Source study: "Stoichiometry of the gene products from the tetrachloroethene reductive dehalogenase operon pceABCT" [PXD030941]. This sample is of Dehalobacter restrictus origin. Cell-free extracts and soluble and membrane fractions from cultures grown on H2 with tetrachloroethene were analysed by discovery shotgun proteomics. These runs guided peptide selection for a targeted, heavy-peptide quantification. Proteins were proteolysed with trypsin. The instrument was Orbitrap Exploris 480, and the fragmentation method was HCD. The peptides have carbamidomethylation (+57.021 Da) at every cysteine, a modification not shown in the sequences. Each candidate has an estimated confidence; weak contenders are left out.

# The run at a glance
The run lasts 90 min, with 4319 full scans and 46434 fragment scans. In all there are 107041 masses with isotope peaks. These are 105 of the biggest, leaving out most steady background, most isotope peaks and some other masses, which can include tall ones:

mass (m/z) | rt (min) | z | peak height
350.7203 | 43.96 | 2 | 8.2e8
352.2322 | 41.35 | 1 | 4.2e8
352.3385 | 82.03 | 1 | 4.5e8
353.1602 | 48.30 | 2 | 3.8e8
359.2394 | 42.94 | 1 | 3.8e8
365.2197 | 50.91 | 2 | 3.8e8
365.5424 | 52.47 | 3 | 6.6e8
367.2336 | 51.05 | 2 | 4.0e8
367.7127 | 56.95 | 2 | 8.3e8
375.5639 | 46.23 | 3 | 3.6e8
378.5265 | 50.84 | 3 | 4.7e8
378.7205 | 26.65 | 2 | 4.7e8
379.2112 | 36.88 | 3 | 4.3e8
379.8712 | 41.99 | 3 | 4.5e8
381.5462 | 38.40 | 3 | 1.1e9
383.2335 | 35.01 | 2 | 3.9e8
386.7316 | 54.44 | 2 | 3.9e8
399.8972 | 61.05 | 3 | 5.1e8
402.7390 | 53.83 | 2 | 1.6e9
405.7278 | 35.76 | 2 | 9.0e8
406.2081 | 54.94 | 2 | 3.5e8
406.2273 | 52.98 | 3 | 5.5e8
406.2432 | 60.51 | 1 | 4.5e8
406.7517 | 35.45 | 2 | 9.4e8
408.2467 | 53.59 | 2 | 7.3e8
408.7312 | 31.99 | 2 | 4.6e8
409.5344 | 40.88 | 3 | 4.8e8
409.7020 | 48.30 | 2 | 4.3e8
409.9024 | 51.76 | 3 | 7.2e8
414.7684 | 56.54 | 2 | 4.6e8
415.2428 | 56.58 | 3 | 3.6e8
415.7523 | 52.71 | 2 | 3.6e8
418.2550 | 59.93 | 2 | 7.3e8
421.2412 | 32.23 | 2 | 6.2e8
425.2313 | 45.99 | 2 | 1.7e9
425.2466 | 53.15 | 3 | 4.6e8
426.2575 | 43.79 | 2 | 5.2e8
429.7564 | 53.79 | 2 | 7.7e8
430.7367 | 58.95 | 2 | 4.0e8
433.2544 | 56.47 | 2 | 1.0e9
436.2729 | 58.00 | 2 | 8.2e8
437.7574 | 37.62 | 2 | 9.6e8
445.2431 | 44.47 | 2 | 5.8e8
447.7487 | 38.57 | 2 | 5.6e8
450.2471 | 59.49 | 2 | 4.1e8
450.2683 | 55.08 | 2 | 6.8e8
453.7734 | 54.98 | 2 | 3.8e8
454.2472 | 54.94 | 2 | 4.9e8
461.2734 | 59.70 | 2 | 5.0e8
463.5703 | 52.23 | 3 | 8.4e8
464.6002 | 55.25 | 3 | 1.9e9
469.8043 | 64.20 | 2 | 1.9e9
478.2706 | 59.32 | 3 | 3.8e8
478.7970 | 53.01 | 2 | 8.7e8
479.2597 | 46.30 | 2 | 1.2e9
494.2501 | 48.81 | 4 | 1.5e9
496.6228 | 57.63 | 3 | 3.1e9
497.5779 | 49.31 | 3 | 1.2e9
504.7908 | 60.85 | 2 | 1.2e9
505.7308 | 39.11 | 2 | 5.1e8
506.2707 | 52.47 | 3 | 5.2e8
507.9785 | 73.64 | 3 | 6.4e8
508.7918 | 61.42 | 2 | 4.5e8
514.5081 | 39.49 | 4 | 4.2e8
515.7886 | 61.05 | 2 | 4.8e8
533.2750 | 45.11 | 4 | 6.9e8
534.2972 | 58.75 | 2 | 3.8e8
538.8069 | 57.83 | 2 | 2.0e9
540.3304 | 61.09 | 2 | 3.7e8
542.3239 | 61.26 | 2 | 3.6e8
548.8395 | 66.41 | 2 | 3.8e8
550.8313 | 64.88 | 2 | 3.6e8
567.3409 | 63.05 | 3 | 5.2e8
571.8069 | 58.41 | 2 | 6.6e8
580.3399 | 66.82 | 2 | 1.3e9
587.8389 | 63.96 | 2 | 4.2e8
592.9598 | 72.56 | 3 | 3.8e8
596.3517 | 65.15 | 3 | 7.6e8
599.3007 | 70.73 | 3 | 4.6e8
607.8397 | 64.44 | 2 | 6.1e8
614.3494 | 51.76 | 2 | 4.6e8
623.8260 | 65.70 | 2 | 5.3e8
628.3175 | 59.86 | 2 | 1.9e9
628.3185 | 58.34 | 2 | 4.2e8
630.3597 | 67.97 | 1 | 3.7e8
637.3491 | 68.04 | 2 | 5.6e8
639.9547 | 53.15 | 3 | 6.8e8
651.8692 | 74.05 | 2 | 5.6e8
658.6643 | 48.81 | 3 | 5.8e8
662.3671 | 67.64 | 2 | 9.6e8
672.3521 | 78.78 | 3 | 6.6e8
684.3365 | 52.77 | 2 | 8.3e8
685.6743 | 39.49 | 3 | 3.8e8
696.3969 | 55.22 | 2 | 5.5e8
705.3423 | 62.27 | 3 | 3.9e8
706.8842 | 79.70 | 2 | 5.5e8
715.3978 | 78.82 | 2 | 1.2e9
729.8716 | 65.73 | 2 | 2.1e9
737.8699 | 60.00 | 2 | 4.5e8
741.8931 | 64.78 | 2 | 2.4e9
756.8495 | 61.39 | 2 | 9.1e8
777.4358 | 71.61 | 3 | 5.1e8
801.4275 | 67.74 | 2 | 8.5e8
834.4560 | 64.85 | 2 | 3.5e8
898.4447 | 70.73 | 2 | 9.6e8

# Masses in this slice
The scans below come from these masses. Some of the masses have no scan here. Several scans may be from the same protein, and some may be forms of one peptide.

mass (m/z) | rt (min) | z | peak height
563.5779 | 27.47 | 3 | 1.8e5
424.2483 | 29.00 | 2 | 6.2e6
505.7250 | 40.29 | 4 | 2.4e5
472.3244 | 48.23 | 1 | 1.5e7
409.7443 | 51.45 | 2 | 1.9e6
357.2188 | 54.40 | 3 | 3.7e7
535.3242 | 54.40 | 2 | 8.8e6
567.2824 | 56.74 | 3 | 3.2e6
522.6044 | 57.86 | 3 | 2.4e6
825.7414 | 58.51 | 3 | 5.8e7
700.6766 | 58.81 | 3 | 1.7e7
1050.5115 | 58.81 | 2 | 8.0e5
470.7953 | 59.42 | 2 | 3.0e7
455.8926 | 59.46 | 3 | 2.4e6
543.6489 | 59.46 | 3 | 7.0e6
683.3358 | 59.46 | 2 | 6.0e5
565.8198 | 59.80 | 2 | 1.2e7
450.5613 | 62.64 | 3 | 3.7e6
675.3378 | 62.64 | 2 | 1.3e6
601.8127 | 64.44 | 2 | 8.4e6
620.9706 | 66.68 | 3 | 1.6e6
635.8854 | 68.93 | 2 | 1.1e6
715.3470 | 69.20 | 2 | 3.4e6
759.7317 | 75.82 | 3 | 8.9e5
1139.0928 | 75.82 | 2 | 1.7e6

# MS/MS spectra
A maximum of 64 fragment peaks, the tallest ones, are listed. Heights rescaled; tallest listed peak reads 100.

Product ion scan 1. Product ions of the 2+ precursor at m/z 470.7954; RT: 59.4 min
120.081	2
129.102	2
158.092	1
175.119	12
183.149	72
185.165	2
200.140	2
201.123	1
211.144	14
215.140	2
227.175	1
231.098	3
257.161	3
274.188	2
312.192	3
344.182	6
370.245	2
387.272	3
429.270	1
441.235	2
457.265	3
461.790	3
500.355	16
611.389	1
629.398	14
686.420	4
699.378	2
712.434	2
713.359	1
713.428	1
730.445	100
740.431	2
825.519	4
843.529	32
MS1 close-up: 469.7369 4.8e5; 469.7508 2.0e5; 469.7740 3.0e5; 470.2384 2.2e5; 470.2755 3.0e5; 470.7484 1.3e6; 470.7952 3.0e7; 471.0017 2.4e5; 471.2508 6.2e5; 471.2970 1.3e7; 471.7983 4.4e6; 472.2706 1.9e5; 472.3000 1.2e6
Best candidate: PITELLVR (confident, 99%)
Peak annotations:
  175.119 y1
  274.188 y2
  387.272 y3
  500.355 y4
  629.398 y5
  730.445 y6
  843.529 y7
  211.144 b2
  312.192 b3
  441.235 b4
  158.092 y1-NH3
  257.161 y2-NH3
  370.245 y3-NH3
  611.389 y5-H2O
  712.434 y6-H2O
  825.519 y7-H2O
  183.149 a2
  461.790 prec-H2O^2
  215.140 internal IT
  227.175 internal LL
  231.098 internal TE
  344.182 internal ITE
  457.265 internal ITEL

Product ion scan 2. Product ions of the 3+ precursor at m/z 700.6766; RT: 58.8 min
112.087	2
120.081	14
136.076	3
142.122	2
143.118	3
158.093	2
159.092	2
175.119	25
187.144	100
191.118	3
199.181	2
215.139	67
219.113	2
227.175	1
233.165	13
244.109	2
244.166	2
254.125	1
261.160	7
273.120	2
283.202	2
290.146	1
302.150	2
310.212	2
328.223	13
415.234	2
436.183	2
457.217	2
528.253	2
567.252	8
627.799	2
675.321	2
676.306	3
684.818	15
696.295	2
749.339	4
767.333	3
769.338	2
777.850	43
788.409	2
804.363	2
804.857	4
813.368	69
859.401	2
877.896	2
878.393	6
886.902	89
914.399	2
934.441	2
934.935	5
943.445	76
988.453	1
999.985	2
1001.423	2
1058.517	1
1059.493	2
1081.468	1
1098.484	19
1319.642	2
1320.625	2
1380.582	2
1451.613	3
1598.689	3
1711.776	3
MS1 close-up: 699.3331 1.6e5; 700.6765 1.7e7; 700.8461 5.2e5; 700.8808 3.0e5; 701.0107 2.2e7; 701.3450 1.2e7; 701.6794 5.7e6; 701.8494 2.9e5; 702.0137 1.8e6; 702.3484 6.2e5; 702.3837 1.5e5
Best candidate: TLLFAGENRPSFAENYDR (confident, 99%)
Peak annotations:
  175.119 y1
  290.146 y2
  567.252 y4
  696.295 y5
  767.333 y6
  914.399 y7
  1001.423 y8
  1098.484 y9
  627.799 y10^2
  684.818 y11^2
  749.339 y12^2
  777.850 y13^2
  813.368 y14^2
  886.902 y15^2
  943.445 y16^2
  999.985 y17^2
  215.139 b2
  328.223 b3
  158.093 y1-NH3
  273.120 y2-NH3
  436.183 y3-NH3
  676.306 y11-NH3^2
  769.338 y13-NH3^2
  804.363 y14-H2O^2
  804.857 y14-NH3^2
  877.896 y15-H2O^2
  878.393 y15-NH3^2
  934.441 y16-H2O^2
  934.935 y16-NH3^2
  310.212 b3-H2O
  187.144 a2
  191.118 internal FA-CO
  199.181 internal LL-CO
  219.113 internal FA
  227.175 internal LL
  233.165 internal LF-CO
  261.160 internal LF
  457.217 internal GENR
  112.087 Imm-R-NH3
  120.081 Imm-F
  136.076 Imm-Y

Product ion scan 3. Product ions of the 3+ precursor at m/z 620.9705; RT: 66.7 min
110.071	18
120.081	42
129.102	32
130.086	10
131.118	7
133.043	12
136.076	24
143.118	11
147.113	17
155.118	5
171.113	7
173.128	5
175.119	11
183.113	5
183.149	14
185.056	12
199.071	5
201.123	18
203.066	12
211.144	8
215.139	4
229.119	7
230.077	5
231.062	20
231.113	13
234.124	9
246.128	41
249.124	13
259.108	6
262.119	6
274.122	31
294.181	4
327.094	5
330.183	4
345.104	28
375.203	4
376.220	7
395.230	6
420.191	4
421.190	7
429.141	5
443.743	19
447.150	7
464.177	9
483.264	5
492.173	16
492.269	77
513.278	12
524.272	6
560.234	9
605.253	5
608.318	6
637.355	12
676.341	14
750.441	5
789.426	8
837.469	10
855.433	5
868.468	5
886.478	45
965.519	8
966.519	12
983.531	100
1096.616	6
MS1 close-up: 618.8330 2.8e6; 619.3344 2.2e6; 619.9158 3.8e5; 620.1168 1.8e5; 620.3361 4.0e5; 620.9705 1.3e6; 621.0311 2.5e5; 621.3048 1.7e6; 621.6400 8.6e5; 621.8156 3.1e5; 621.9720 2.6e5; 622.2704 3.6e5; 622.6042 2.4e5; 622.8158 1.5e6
Best candidate: DDNFLCIPPLYHTGAK (confident, 99%)
Peak annotations:
  147.113 y1
  376.220 y4
  513.278 y5
  676.341 y6
  789.426 y7
  886.478 y8
  443.743 y8^2
  983.531 y9
  492.269 y9^2
  1096.616 y10
  231.062 b2
  345.104 b3
  492.173 b4
  605.253 b5
  129.102 y1-H2O
  130.086 y1-NH3
  201.123 y2-NH3
  868.468 y8-H2O
  965.519 y9-H2O
  483.264 y9-H2O^2
  327.094 b3-H2O
  203.066 a2
  464.177 a4
  183.149 internal IP-CO
  211.144 internal IP
  230.077 internal DN
  234.124 internal NF-CO
  246.128 internal LC-CO
  262.119 internal NF
  274.122 internal LC
  375.203 internal NFL
  421.190 internal FLC
  608.318 internal PPLYH
  110.071 Imm-H
  120.081 Imm-F
  133.043 Imm-C(cam)
  136.076 Imm-Y

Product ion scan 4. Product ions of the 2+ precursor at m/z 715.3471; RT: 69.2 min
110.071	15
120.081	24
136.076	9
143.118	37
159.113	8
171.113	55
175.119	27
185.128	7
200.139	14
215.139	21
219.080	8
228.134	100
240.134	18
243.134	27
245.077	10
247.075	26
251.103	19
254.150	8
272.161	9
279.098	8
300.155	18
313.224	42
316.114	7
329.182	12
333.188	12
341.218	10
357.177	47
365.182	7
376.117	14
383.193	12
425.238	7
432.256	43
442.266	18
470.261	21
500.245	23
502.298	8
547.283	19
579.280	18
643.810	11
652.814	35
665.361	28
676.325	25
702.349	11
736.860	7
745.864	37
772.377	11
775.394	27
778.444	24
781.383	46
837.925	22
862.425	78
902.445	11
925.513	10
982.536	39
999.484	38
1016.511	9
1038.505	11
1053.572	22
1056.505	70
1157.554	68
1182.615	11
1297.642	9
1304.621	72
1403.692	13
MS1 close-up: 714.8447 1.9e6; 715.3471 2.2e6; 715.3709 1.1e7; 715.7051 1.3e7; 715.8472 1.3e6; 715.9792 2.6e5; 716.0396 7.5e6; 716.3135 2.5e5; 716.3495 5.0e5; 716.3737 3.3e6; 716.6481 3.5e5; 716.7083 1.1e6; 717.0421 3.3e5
Best candidate: MDEAGFIYLVDR with an M+1 precursor (confident, 99%)
Peak annotations:
  175.119 y1
  502.298 y4
  665.361 y5
  778.444 y6
  925.513 y7
  982.536 y8
  1053.572 y9
  1182.615 y10
  1297.642 y11
  247.075 b2
  376.117 b3
  219.080 a2
  120.081 Imm-F
  136.076 Imm-Y

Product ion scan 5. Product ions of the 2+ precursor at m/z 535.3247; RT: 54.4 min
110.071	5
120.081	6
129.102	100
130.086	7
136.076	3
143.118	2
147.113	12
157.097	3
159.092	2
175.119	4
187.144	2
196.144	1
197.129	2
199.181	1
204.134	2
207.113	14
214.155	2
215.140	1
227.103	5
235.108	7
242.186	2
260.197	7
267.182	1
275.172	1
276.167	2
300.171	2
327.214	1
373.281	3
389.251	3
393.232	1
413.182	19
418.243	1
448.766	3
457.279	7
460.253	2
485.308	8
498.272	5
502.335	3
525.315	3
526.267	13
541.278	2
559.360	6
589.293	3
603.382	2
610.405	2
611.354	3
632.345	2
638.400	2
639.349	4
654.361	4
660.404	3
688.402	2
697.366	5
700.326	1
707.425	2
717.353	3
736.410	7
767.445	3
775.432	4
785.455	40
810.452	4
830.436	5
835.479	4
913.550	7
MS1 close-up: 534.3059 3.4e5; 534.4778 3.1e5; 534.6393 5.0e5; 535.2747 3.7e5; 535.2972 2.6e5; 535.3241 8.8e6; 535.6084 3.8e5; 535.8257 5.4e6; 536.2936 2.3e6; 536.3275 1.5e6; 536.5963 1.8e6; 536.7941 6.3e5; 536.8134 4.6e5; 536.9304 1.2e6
Best candidate: GVKPEWILK (confident, 99%)
Peak annotations:
  147.113 y1
  260.197 y2
  373.281 y3
  559.360 y4
  688.402 y5
  785.455 y6
  393.232 y6^2
  913.550 y7
  457.279 y7^2
  157.097 b2
  697.366 b6
  810.452 b7
  130.086 y1-NH3
  242.186 y2-H2O
  767.445 y6-H2O
  448.766 y7-NH3^2
  267.182 b3-H2O
  129.102 a2
  227.103 internal PE
  300.171 internal WI
  413.182 internal PEW
  526.267 internal PEWI
  541.278 internal KPEW
  639.349 internal PEWIL
  159.092 Imm-W

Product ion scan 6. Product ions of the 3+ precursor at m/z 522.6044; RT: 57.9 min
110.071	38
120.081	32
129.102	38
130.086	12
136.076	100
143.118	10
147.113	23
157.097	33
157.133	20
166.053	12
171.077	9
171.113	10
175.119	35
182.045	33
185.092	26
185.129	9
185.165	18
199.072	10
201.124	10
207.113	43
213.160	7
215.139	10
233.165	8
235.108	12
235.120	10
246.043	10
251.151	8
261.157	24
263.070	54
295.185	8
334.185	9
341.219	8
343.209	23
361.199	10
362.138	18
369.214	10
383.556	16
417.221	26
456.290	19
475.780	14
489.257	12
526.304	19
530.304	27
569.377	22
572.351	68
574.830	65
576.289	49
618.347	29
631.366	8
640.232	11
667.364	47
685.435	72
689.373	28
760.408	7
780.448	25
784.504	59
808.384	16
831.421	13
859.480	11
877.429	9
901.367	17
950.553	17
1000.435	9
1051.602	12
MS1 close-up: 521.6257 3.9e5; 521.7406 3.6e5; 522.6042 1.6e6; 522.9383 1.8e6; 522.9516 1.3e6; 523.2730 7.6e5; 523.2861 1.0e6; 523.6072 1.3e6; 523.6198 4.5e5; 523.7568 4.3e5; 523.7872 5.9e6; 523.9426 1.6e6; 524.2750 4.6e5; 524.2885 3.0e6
Best candidate: VKLEDYELSQWR (probable, 90%)
Peak annotations:
  175.119 y1
  361.199 y2
  489.257 y3
  576.289 y4
  689.373 y5
  877.429 b7
  136.076 Imm-Y

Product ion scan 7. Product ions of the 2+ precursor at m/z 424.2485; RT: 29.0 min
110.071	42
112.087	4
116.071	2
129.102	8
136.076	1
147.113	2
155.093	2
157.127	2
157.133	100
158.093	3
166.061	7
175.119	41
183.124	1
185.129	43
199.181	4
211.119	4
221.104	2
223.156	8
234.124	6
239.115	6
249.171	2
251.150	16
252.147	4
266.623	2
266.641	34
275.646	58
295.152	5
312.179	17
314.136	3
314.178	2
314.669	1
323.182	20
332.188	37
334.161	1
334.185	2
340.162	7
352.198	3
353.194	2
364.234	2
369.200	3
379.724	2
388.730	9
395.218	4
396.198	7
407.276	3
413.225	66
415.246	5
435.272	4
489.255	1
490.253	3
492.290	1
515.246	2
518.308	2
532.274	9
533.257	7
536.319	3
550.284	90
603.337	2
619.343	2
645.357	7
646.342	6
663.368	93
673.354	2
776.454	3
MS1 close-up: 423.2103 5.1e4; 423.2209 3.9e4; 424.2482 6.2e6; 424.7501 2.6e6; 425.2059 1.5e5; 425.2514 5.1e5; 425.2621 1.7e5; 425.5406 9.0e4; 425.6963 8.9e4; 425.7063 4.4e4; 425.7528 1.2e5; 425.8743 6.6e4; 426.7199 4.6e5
Best candidate: AILHTHR (confident, 99%)
Peak annotations:
  175.119 y1
  312.179 y2
  413.225 y3
  550.284 y4
  275.646 y4^2
  663.368 y5
  332.188 y5^2
  776.454 y6
  388.730 y6^2
  185.129 b2
  435.272 b4
  536.319 b5
  158.093 y1-NH3
  295.152 y2-NH3
  395.218 y3-H2O
  396.198 y3-NH3
  532.274 y4-H2O
  533.257 y4-NH3
  266.641 y4-H2O^2
  645.357 y5-H2O
  646.342 y5-NH3
  323.182 y5-H2O^2
  379.724 y6-H2O^2
  518.308 b5-H2O
  157.133 a2
  407.276 a4
  415.246 prec-H2O^2
  211.119 internal HT-CO
  221.104 internal HT-H2O
  223.156 internal LH-CO
  239.115 internal HT
  251.150 internal LH
  334.185 internal LHT-H2O
  352.198 internal LHT
  364.234 internal ILH
  489.255 internal LHTH
  110.071 Imm-H
  112.087 Imm-R-NH3

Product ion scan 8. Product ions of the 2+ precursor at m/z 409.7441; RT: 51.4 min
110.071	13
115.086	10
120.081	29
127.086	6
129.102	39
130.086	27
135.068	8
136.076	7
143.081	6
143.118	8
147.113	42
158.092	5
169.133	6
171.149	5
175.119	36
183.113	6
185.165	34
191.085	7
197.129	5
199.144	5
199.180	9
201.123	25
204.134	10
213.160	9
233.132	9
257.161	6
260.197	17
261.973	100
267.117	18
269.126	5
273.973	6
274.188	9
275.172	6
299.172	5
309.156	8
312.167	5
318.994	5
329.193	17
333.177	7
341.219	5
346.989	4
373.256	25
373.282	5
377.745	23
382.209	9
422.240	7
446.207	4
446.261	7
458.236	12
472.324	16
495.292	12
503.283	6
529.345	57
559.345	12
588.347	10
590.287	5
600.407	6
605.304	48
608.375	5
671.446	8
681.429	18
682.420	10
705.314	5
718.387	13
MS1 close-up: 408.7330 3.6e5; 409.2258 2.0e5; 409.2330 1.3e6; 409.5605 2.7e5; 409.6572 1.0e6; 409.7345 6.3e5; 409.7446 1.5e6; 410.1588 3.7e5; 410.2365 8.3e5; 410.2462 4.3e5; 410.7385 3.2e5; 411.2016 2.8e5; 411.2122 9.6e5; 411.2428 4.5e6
Best candidate: M[Oxidation]ANLLLK (probable, 90%)
Peak annotations:
  147.113 y1
  260.197 y2
  373.282 y3
  600.407 y5
  671.446 y6
  446.207 b4
  129.102 y1-H2O
  130.086 y1-NH3
  269.126 b3-CH4SO
  382.209 b4-CH4SO
  495.292 b5-CH4SO
  608.375 b6-CH4SO
  191.085 a2
  377.745 prec-CH4SO^2
Likely interfering peptide: VLFEGPR, charge 2, m/z 409.23; its peaks: y1 175.119, b2 213.160, y3 329.193, y4 458.236, y5 605.304, y6 718.387

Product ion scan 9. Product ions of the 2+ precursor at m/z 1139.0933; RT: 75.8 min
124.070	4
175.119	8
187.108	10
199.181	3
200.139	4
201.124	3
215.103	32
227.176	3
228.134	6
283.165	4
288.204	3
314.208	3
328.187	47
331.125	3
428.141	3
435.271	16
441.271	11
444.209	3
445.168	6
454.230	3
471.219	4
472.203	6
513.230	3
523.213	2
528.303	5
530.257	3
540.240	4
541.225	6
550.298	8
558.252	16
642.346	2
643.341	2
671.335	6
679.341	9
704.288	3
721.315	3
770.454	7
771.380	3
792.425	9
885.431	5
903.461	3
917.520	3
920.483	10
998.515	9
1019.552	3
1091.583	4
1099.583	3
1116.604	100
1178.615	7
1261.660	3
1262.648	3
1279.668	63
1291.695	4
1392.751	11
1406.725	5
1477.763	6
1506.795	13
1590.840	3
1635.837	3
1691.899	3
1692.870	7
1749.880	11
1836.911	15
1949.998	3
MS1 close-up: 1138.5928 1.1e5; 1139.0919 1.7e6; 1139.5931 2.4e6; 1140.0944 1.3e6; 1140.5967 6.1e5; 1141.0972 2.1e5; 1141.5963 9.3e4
Best candidate: DVIISGGENIYPVQIEDFLR (confident, 99%)
Peak annotations:
  175.119 y1
  288.204 y2
  435.271 y3
  550.298 y4
  679.341 y5
  792.425 y6
  920.483 y7
  1019.552 y8
  1116.604 y9
  1279.668 y10
  1392.751 y11
  1506.795 y12
  1635.837 y13
  1692.870 y14
  1749.880 y15
  1836.911 y16
  1949.998 y17
  215.103 b2
  328.187 b3
  441.271 b4
  528.303 b5
  642.346 b7
  885.431 b9
  998.515 b10
  903.461 y7-NH3
  1099.583 y9-NH3
  1261.660 y10-H2O
  1262.648 y10-NH3
  187.108 a2
  199.181 internal II-CO
  200.139 internal NI-CO
  201.124 internal IS
  227.176 internal II
  228.134 internal NI
  314.208 internal IIS
  331.125 internal SGGE

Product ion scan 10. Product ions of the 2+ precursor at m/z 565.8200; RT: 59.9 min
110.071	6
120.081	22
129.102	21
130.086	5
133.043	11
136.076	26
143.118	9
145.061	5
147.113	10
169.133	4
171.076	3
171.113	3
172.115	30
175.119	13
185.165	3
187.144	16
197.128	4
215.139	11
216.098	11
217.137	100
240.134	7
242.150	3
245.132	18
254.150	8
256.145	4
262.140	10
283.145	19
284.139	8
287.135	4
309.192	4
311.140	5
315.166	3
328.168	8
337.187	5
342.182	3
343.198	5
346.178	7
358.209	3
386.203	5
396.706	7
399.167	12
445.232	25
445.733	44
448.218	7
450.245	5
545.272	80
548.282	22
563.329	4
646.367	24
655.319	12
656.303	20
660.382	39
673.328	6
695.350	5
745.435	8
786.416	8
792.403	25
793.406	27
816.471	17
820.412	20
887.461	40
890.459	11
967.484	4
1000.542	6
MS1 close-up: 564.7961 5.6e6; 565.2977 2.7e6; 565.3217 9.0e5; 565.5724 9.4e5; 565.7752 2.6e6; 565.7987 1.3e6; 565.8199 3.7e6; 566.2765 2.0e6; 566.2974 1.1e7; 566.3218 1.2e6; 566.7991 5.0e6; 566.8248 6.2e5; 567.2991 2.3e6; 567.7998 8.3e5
Best candidate: SGAVAVPLNFR (probable, 85%); something else (unlikely, 15%)
Peak annotations:
  175.119 y1
  646.367 y5
  745.435 y6
  816.471 y7
  145.061 b2
  216.098 b3
  315.166 b4
  386.203 b5
  358.209 a5
  120.081 Imm-F
Likely interfering peptide: MITIQPWDK, charge 2, m/z 566.30; its peaks: y1 147.113, b2 245.132, y2 262.140, b3 346.178, y3 448.218, y4 545.272, y5 673.328, y6 786.416, y7 887.461, y8 1000.542

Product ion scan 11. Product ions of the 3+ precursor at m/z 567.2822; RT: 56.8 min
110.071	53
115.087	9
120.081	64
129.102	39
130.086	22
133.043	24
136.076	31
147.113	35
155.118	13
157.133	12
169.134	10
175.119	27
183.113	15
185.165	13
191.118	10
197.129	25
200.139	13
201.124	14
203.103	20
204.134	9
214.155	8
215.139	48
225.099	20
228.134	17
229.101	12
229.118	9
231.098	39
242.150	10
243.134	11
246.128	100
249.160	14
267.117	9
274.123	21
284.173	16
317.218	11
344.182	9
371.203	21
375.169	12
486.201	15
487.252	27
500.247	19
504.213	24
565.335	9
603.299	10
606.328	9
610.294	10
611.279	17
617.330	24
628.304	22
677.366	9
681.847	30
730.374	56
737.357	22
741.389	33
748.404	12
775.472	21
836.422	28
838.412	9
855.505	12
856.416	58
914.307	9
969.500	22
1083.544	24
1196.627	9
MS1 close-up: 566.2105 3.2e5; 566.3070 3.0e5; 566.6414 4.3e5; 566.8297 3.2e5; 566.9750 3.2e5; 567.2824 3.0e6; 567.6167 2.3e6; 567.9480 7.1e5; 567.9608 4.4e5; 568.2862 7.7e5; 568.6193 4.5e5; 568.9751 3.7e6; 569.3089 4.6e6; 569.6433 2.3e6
Best candidate: CLTEINLDLQESHK (confident, 99%)
Peak annotations:
  147.113 y1
  284.173 y2
  371.203 y3
  500.247 y4
  628.304 y5
  741.389 y6
  856.416 y7
  969.500 y8
  1083.544 y9
  1196.627 y10
  274.123 b2
  375.169 b3
  504.213 b4
  129.102 y1-H2O
  130.086 y1-NH3
  610.294 y5-H2O
  611.279 y5-NH3
  838.412 y7-H2O
  486.201 b4-H2O
  133.043 a1
  246.128 a2
  197.129 internal LT-H2O
  200.139 internal IN-CO
  201.124 internal LD-CO
  203.103 internal TE-CO
  214.155 internal LQ-CO
  215.139 internal LT
  225.099 internal SH
  228.134 internal IN
  229.118 internal LD
  231.098 internal TE
  242.150 internal LQ
  243.134 internal EI
  344.182 internal LTE
  110.071 Imm-H
Likely interfering peptide: AAEIHSGAVIAASAMIGK, charge 3, m/z 566.31; its peaks: y2 204.134, y3 317.218, y6 606.328, y7 677.366, b8 737.357, y8 748.404, b9 836.422

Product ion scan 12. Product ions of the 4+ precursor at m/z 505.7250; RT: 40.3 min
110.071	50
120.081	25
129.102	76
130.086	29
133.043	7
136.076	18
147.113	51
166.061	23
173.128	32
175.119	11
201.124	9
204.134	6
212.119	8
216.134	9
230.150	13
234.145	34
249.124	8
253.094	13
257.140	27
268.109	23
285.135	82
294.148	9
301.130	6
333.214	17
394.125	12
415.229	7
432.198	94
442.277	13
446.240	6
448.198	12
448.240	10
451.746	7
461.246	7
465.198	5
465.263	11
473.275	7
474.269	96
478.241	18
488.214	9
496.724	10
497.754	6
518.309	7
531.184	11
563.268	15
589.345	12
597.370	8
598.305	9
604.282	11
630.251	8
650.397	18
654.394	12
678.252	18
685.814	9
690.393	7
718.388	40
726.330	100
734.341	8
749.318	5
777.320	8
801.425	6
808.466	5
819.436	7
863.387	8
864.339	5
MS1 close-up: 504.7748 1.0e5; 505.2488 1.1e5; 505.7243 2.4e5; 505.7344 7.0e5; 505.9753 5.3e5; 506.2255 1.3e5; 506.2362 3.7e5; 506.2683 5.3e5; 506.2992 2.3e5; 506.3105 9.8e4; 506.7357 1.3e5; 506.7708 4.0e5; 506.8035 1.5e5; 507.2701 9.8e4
Best candidate: SLMSACYTEQNHHGQTR (probable, 90%)
Peak annotations:
  175.119 y1
  461.246 y4
  598.305 y5
  604.282 y10^2
  685.814 y11^2
  201.124 b2
  173.128 a2
  110.071 Imm-H
  133.043 Imm-C(cam)
  136.076 Imm-Y
Likely interfering peptide: FHYDDVSK, charge 2, m/z 505.73; its peaks: y1 147.113, y2 234.145, b2 285.135, y3 333.214, b3 448.198, y4 448.240, y5 563.268, b5 678.252, y6 726.330, b6 777.320, y7 863.387

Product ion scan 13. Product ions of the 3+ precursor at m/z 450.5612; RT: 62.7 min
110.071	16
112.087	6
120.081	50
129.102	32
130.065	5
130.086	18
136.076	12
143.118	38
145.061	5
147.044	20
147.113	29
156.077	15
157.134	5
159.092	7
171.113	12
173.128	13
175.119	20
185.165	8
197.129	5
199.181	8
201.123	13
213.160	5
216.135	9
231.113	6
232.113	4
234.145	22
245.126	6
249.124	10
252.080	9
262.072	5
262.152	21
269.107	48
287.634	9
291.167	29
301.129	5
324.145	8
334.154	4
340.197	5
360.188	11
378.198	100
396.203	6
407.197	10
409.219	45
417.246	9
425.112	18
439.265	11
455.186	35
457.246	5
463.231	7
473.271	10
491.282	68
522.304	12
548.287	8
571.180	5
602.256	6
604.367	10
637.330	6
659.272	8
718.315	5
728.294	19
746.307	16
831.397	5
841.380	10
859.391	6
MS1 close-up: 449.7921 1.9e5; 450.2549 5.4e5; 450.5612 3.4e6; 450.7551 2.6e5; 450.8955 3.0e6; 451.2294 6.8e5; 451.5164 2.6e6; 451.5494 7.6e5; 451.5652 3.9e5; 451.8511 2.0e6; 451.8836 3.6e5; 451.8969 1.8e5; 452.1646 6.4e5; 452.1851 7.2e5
Best candidate: MHWFGSLLSGSK (confident, 99%)
Peak annotations:
  147.113 y1
  234.145 y2
  291.167 y3
  378.198 y4
  491.282 y5
  604.367 y6
  269.107 b2
  455.186 b3
  602.256 b4
  659.272 b5
  746.307 b6
  859.391 b7
  129.102 y1-H2O
  130.086 y1-NH3
  216.135 y2-H2O
  360.188 y4-H2O
  473.271 y5-H2O
  728.294 b6-H2O
  841.380 b7-H2O
  718.315 a6
  831.397 a7
  145.061 internal GS
  173.128 internal SL-CO
  201.123 internal SL
  324.145 internal HW
  334.154 internal WF
  110.071 Imm-H
  120.081 Imm-F
  159.092 Imm-W

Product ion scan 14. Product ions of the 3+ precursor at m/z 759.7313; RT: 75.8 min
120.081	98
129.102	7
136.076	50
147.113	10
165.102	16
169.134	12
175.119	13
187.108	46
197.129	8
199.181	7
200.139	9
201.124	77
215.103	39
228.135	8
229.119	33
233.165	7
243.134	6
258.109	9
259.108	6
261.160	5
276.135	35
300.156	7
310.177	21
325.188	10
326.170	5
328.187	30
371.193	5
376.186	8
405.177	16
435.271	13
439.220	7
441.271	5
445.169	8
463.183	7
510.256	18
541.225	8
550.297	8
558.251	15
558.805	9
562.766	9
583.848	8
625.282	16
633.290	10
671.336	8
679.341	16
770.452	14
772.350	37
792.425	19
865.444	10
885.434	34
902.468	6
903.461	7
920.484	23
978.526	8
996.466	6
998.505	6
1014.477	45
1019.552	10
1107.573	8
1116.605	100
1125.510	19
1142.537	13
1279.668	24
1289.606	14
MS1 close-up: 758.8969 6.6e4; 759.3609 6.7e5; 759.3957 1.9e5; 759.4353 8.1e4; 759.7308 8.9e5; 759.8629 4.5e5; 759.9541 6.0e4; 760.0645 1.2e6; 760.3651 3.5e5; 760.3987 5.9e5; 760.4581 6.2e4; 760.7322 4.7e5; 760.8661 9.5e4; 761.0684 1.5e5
Same neutral mass as scan 9, in a different charge state and at about the same time. Shared peaks include that scan's y3, y4, y5, y6, y7, y8, y9 and y10.
Best candidate: DVIISGGENIYPVQIEDFLR (confident, 99%)
Peak annotations:
  175.119 y1
  435.271 y3
  550.297 y4
  679.341 y5
  792.425 y6
  920.484 y7
  1019.552 y8
  1116.605 y9
  558.805 y9^2
  1279.668 y10
  215.103 b2
  328.187 b3
  441.271 b4
  885.434 b9
  902.468 y7-H2O
  903.461 y7-NH3
  310.177 b3-H2O
  187.108 a2
  169.134 internal PV-CO
  197.129 internal PV
  200.139 internal NI-CO
  201.124 internal IS
  228.135 internal NI
  233.165 internal FL-CO
  243.134 internal IE
  261.160 internal FL
  325.188 internal PVQ
  371.193 internal QIE
  120.081 Imm-F
  136.076 Imm-Y
Likely interfering peptide: DIFQEIFDAEYK, charge 2, m/z 759.36; its peaks: y1 147.113, b2 229.119, b3 376.186, y3 439.220, y4 510.256, y5 625.282, b5 633.290, y6 772.350, y8 1014.477, y9 1142.537, y10 1289.606

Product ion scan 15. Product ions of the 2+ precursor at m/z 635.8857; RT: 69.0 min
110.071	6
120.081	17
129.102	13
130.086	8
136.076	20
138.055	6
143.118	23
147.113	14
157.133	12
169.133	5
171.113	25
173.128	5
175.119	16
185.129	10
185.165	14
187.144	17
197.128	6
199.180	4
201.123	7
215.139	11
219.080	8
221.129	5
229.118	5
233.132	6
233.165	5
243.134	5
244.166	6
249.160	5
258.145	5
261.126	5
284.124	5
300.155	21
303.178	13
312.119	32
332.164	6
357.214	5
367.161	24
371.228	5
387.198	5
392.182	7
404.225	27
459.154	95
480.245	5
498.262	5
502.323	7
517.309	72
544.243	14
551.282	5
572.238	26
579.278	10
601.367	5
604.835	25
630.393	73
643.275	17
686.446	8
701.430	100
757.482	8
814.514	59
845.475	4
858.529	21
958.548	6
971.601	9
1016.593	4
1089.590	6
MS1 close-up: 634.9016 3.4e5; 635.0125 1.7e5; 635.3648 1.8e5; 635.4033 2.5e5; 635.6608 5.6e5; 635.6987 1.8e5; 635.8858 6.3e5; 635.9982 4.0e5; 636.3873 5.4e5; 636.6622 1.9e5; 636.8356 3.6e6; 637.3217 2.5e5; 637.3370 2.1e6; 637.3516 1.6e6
Best candidate: LGEITAAIIELK (probable, 90%)
Peak annotations:
  147.113 y1
  502.323 y4
  686.446 y6
  757.482 y7
  858.529 y8
  171.113 b2
  300.155 b3
  129.102 y1-H2O
  130.086 y1-NH3
  371.228 y3-H2O
  143.118 a2

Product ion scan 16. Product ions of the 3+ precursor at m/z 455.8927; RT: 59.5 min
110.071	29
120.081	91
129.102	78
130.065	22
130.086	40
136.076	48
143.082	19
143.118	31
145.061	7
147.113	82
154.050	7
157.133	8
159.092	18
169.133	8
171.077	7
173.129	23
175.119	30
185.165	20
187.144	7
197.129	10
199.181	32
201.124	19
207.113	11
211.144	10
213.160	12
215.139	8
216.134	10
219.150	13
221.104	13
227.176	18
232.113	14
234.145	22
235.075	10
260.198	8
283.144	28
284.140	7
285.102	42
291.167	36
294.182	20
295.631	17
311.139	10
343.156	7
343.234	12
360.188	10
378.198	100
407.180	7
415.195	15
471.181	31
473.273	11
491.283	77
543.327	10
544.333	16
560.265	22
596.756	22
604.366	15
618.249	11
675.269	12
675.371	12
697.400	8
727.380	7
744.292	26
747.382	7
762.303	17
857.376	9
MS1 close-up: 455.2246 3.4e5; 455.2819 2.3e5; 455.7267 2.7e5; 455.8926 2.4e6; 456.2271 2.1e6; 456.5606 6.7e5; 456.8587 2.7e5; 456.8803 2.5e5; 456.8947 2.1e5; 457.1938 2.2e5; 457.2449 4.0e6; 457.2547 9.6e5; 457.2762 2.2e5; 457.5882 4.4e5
Compared with scan 13, the neutral mass is about 15.99 Da heavier. The peaks in common include that scan's y1, y2, y3, y4, y5 and y6. Shifted by that mass: that scan's b2 to 285.102, b3 to 471.181, b4 to 618.249, b5 to 675.269, b6 to 762.303.
Best candidate: M[Oxidation]HWFGSLLSGSK (confident, 99%)
Peak annotations:
  147.113 y1
  234.145 y2
  291.167 y3
  378.198 y4
  491.283 y5
  604.366 y6
  285.102 b2
  471.181 b3
  618.249 b4
  675.269 b5
  762.303 b6
  129.102 y1-H2O
  130.086 y1-NH3
  216.134 y2-H2O
  360.188 y4-H2O
  473.273 y5-H2O
  221.104 b2-CH4SO
  407.180 b3-CH4SO
  744.292 b6-H2O
  857.376 b7-H2O
  145.061 internal GS
  173.129 internal SL-CO
  199.181 internal LL-CO
  201.124 internal SL
  227.176 internal LL
  110.071 Imm-H
  120.081 Imm-F
  159.092 Imm-W

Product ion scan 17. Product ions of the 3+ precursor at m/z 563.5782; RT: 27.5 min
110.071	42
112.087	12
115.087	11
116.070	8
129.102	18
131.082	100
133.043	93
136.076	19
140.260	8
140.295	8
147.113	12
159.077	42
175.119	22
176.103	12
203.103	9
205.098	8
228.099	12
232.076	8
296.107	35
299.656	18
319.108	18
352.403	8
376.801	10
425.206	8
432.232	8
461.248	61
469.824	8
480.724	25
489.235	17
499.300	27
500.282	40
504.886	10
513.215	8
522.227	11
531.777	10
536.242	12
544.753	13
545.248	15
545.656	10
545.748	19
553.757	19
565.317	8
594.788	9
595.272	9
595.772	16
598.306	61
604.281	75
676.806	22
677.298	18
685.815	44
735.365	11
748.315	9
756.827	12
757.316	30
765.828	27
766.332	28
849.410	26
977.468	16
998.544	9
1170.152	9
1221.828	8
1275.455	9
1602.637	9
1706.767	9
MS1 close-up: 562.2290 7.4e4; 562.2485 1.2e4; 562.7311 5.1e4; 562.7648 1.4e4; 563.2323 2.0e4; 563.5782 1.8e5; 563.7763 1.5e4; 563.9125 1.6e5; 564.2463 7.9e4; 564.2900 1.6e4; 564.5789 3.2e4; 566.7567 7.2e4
Against scan 12, the neutral mass is about 331.16 Da lighter. Recurring here: that scan's y1, y4, y5, y10^2 and y11^2.
Best candidate: SACYTEQNHHGQTR (confident, 99%)
Peak annotations:
  175.119 y1
  461.248 y4
  598.306 y5
  299.656 y5^2
  735.365 y6
  849.410 y7
  425.206 y7^2
  977.468 y8
  489.235 y8^2
  553.757 y9^2
  604.281 y10^2
  685.815 y11^2
  765.828 y12^2
  159.077 b2
  319.108 b3
  480.724 y8-NH3^2
  544.753 y9-H2O^2
  545.248 y9-NH3^2
  595.272 y10-H2O^2
  595.772 y10-NH3^2
  676.806 y11-H2O^2
  677.298 y11-NH3^2
  756.827 y12-H2O^2
  757.316 y12-NH3^2
  131.082 a2
  232.076 internal AC
  110.071 Imm-H
  112.087 Imm-R-NH3
  133.043 Imm-C(cam)
  136.076 Imm-Y
  545.748 y9-NH3^2+i
  766.332 y12^2+i

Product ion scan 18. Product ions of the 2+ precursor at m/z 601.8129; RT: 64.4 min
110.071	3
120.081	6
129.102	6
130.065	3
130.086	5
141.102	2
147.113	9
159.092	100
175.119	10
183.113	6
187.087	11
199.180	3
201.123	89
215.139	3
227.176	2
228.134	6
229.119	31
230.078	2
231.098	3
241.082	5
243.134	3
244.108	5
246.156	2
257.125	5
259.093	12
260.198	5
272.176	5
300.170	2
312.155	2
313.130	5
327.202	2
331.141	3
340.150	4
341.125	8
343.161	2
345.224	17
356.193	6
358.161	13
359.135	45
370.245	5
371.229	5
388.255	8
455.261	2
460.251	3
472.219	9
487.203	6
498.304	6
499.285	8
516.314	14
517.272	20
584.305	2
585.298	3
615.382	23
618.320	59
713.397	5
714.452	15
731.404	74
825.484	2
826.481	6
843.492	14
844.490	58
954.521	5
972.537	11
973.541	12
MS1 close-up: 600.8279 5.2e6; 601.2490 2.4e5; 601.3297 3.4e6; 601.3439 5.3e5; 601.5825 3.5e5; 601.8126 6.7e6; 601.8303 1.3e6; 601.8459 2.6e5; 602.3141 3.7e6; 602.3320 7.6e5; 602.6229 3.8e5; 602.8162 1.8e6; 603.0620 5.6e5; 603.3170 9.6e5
Best candidate: DGWLLTGDVAR (confident, 99%)
Peak annotations:
  175.119 y1
  246.156 y2
  345.224 y3
  460.251 y4
  517.272 y5
  618.320 y6
  731.404 y7
  844.490 y8
  359.135 b3
  472.219 b4
  585.298 b5
  713.397 y7-H2O
  826.481 y8-H2O
  341.125 b3-H2O
  331.141 a3
  199.180 internal LL-CO
  215.139 internal LT
  227.176 internal LL
  244.108 internal GW
  272.176 internal WL-CO
  300.170 internal WL
  343.161 internal GDVA
  159.092 Imm-W
Likely interfering peptide: DLEEVVQQLK, charge 2, m/z 600.83; its peaks: y1 147.113, b2 229.119, y2 260.198, b3 358.161, y3 388.255, b4 487.203, y4 516.314, y5 615.382, y6 714.452, y7 843.492, y8 972.537

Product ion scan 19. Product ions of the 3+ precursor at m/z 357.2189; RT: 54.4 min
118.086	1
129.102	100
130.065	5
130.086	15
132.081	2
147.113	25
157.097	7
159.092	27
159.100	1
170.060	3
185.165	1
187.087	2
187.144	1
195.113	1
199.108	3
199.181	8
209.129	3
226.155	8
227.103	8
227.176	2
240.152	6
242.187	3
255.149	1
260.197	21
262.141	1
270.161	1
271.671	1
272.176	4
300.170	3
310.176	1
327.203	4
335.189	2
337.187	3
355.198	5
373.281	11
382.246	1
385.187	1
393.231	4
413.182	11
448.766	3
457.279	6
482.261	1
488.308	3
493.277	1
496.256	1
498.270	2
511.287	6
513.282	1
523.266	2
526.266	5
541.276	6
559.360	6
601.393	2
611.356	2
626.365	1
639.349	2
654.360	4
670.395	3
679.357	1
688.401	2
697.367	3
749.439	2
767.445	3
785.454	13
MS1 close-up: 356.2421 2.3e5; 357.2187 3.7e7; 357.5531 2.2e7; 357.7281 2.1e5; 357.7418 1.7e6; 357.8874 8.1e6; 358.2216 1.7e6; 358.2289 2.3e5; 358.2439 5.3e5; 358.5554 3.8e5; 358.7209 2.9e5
The same neutral mass as scan 5, in a different charge state and at about the same time. Recurring here: that scan's y1, y2, y3, y4, y5, y6, y6^2 and y7^2.
Best candidate: GVKPEWILK (confident, 99%)
Peak annotations:
  147.113 y1
  260.197 y2
  373.281 y3
  187.144 y3^2
  559.360 y4
  688.401 y5
  785.454 y6
  393.231 y6^2
  457.279 y7^2
  157.097 b2
  382.246 b4
  511.287 b5
  697.367 b6
  130.086 y1-NH3
  242.187 y2-H2O
  271.671 y4-NH3^2
  670.395 y5-H2O
  767.445 y6-H2O
  448.766 y7-NH3^2
  493.277 b5-H2O
  679.357 b6-H2O
  129.102 a2
  199.108 internal PE-CO
  199.181 internal IL-CO
  226.155 internal KP
  227.103 internal PE
  227.176 internal IL
  272.176 internal WI-CO
  300.170 internal WI
  337.187 internal KPE-H2O
  355.198 internal KPE
  413.182 internal PEW
  526.266 internal PEWI
  541.276 internal KPEW
  639.349 internal PEWIL
  159.092 Imm-W

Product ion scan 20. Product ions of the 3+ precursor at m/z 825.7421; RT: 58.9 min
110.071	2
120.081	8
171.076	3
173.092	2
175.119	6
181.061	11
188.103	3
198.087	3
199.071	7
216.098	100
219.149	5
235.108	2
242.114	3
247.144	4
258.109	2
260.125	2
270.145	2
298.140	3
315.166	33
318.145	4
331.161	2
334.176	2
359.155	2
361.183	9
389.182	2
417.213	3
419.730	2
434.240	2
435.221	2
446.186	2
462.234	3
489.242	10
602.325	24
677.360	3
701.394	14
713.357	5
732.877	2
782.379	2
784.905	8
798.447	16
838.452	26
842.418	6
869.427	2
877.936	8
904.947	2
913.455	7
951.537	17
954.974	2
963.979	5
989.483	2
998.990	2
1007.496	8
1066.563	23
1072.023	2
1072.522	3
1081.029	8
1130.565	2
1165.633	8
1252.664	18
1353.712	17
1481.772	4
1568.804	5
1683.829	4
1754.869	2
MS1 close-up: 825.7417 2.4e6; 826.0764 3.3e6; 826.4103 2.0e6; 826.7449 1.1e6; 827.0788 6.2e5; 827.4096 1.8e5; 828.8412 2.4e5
Best candidate: SQVFSTAADSQTSVDIHVLQGER (confident, 99%)
Peak annotations:
  175.119 y1
  361.183 y3
  489.242 y4
  602.325 y5
  701.394 y6
  838.452 y7
  419.730 y7^2
  951.537 y8
  1066.563 y9
  1165.633 y10
  1252.664 y11
  1353.712 y12
  677.360 y12^2
  1481.772 y13
  1568.804 y14
  784.905 y14^2
  1683.829 y15
  842.418 y15^2
  1754.869 y16
  877.936 y16^2
  913.455 y17^2
  963.979 y18^2
  1007.496 y19^2
  1081.029 y20^2
  1130.565 y21^2
  216.098 b2
  315.166 b3
  462.234 b4
  732.877 y13-NH3^2
  869.427 y16-NH3^2
  904.947 y17-NH3^2
  954.974 y18-H2O^2
  998.990 y19-NH3^2
  1072.023 y20-H2O^2
  1072.522 y20-NH3^2
  198.087 b2-H2O
  199.071 b2-NH3
  298.140 b3-NH3
  188.103 a2
  434.240 a4
  173.092 internal TA
  219.149 internal VF-CO
  235.108 internal FS
  242.114 internal STA-H2O
  247.144 internal VF
  258.109 internal AAD
  260.125 internal STA
  331.161 internal STAA
  334.176 internal VFS
  359.155 internal TAAD
  435.221 internal VFST
  110.071 Imm-H
  120.081 Imm-F

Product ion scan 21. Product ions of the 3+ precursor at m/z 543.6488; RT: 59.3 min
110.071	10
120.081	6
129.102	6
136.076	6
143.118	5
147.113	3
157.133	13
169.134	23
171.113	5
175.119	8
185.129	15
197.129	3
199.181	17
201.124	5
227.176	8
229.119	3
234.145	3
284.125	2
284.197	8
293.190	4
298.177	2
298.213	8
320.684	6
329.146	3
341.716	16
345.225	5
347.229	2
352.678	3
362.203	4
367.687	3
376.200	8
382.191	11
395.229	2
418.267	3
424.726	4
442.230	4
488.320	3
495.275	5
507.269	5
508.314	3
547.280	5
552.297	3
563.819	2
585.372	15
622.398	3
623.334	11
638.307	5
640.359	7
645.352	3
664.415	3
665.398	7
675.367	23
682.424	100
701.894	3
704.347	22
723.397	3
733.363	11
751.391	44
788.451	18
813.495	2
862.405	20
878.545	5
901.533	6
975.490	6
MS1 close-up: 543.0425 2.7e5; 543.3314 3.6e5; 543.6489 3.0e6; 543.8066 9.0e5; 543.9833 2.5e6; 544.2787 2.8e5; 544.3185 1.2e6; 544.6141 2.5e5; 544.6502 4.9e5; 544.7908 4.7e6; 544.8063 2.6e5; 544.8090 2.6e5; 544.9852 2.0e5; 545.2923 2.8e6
Best candidate: LMHIGAQPVPPSLIR (confident, 99%)
Peak annotations:
  175.119 y1
  488.320 y4
  585.372 y5
  293.190 y5^2
  682.424 y6
  341.716 y6^2
  878.545 y8
  382.191 b3
  495.275 b4
  552.297 b5
  623.334 b6
  751.391 b7
  376.200 b7^2
  424.726 b8^2
  664.415 y6-H2O
  665.398 y6-NH3
  367.687 b7-NH3^2
  723.397 a7
  143.118 internal IG-CO
  169.134 internal PV-CO
  171.113 internal IG
  197.129 internal PV
  199.181 internal LI-CO
  201.124 internal SL
  227.176 internal LI
  298.177 internal PSL
  395.229 internal PPSL
  508.314 internal PPSLI
  110.071 Imm-H
Likely interfering peptide: ALIIGAEALSK, charge 2, m/z 543.33; its peaks: y1 147.113, b2 185.129, y2 234.145, b3 298.213, y3 347.229, y4 418.267, y7 675.367, y8 788.451, y9 901.533

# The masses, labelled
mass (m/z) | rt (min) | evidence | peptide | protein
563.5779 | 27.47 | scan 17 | SACYTEQNHHGQTR | AMP-binding protein (A0A857DJM7)
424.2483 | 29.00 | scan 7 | AILHTHR | AMP-binding protein (A0A857DJM7)
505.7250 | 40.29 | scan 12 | SLMSACYTEQNHHGQTR | AMP-binding protein (A0A857DJM7)
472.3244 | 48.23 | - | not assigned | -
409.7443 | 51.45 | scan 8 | M[Oxidation]ANLLLK | AMP-binding protein (A0A857DJM7)
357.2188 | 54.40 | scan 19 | GVKPEWILK | AMP-binding protein (A0A857DJM7)
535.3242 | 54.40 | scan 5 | GVKPEWILK | AMP-binding protein (A0A857DJM7)
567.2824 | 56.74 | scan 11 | CLTEINLDLQESHK | AMP-binding protein (A0A857DJM7)
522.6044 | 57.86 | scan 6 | VKLEDYELSQWR | AMP-binding protein (A0A857DJM7)
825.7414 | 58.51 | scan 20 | SQVFSTAADSQTSVDIHVLQGER | -
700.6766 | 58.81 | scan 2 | TLLFAGENRPSFAENYDR | AMP-binding protein (A0A857DJM7)
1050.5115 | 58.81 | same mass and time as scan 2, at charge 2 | TLLFAGENRPSFAENYDR | AMP-binding protein (A0A857DJM7)
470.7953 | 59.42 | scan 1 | PITELLVR | AMP-binding protein (A0A857DJM7)
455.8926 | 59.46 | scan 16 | M[Oxidation]HWFGSLLSGSK | AMP-binding protein (A0A857DJM7)
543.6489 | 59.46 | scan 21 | LMHIGAQPVPPSLIR | AMP-binding protein (A0A857DJM7)
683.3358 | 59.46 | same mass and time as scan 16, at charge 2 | M[Oxidation]HWFGSLLSGSK | AMP-binding protein (A0A857DJM7)
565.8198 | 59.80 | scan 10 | SGAVAVPLNFR | AMP-binding protein (A0A857DJM7)
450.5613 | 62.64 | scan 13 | MHWFGSLLSGSK | AMP-binding protein (A0A857DJM7)
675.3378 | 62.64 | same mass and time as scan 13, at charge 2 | MHWFGSLLSGSK | AMP-binding protein (A0A857DJM7)
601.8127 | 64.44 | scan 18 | DGWLLTGDVAR | AMP-binding protein (A0A857DJM7)
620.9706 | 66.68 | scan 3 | DDNFLCIPPLYHTGAK | AMP-binding protein (A0A857DJM7)
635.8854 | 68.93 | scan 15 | LGEITAAIIELK | AMP-binding protein (A0A857DJM7)
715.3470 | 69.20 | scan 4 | MDEAGFIYLVDR with an M+1 precursor | AMP-binding protein (A0A857DJM7)
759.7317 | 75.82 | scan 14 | DVIISGGENIYPVQIEDFLR | AMP-binding protein (A0A857DJM7)
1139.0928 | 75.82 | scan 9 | DVIISGGENIYPVQIEDFLR | AMP-binding protein (A0A857DJM7)

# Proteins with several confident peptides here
- Scans 1, 2, 3, 4, 5, 6, 7, 8, 9, 10, 11, 12, 13, 14, 15, 16, 17, 18, 19 and 21: 17 peptides of AMP-binding protein (GQ588_07940, A0A857DJM7). These scans cover residues 2-9, 19-32, 65-71, 100-110, 150-167, 201-252, 258-266, 295-321, 411-433, 436-455 and 473-484 of its 546 residues.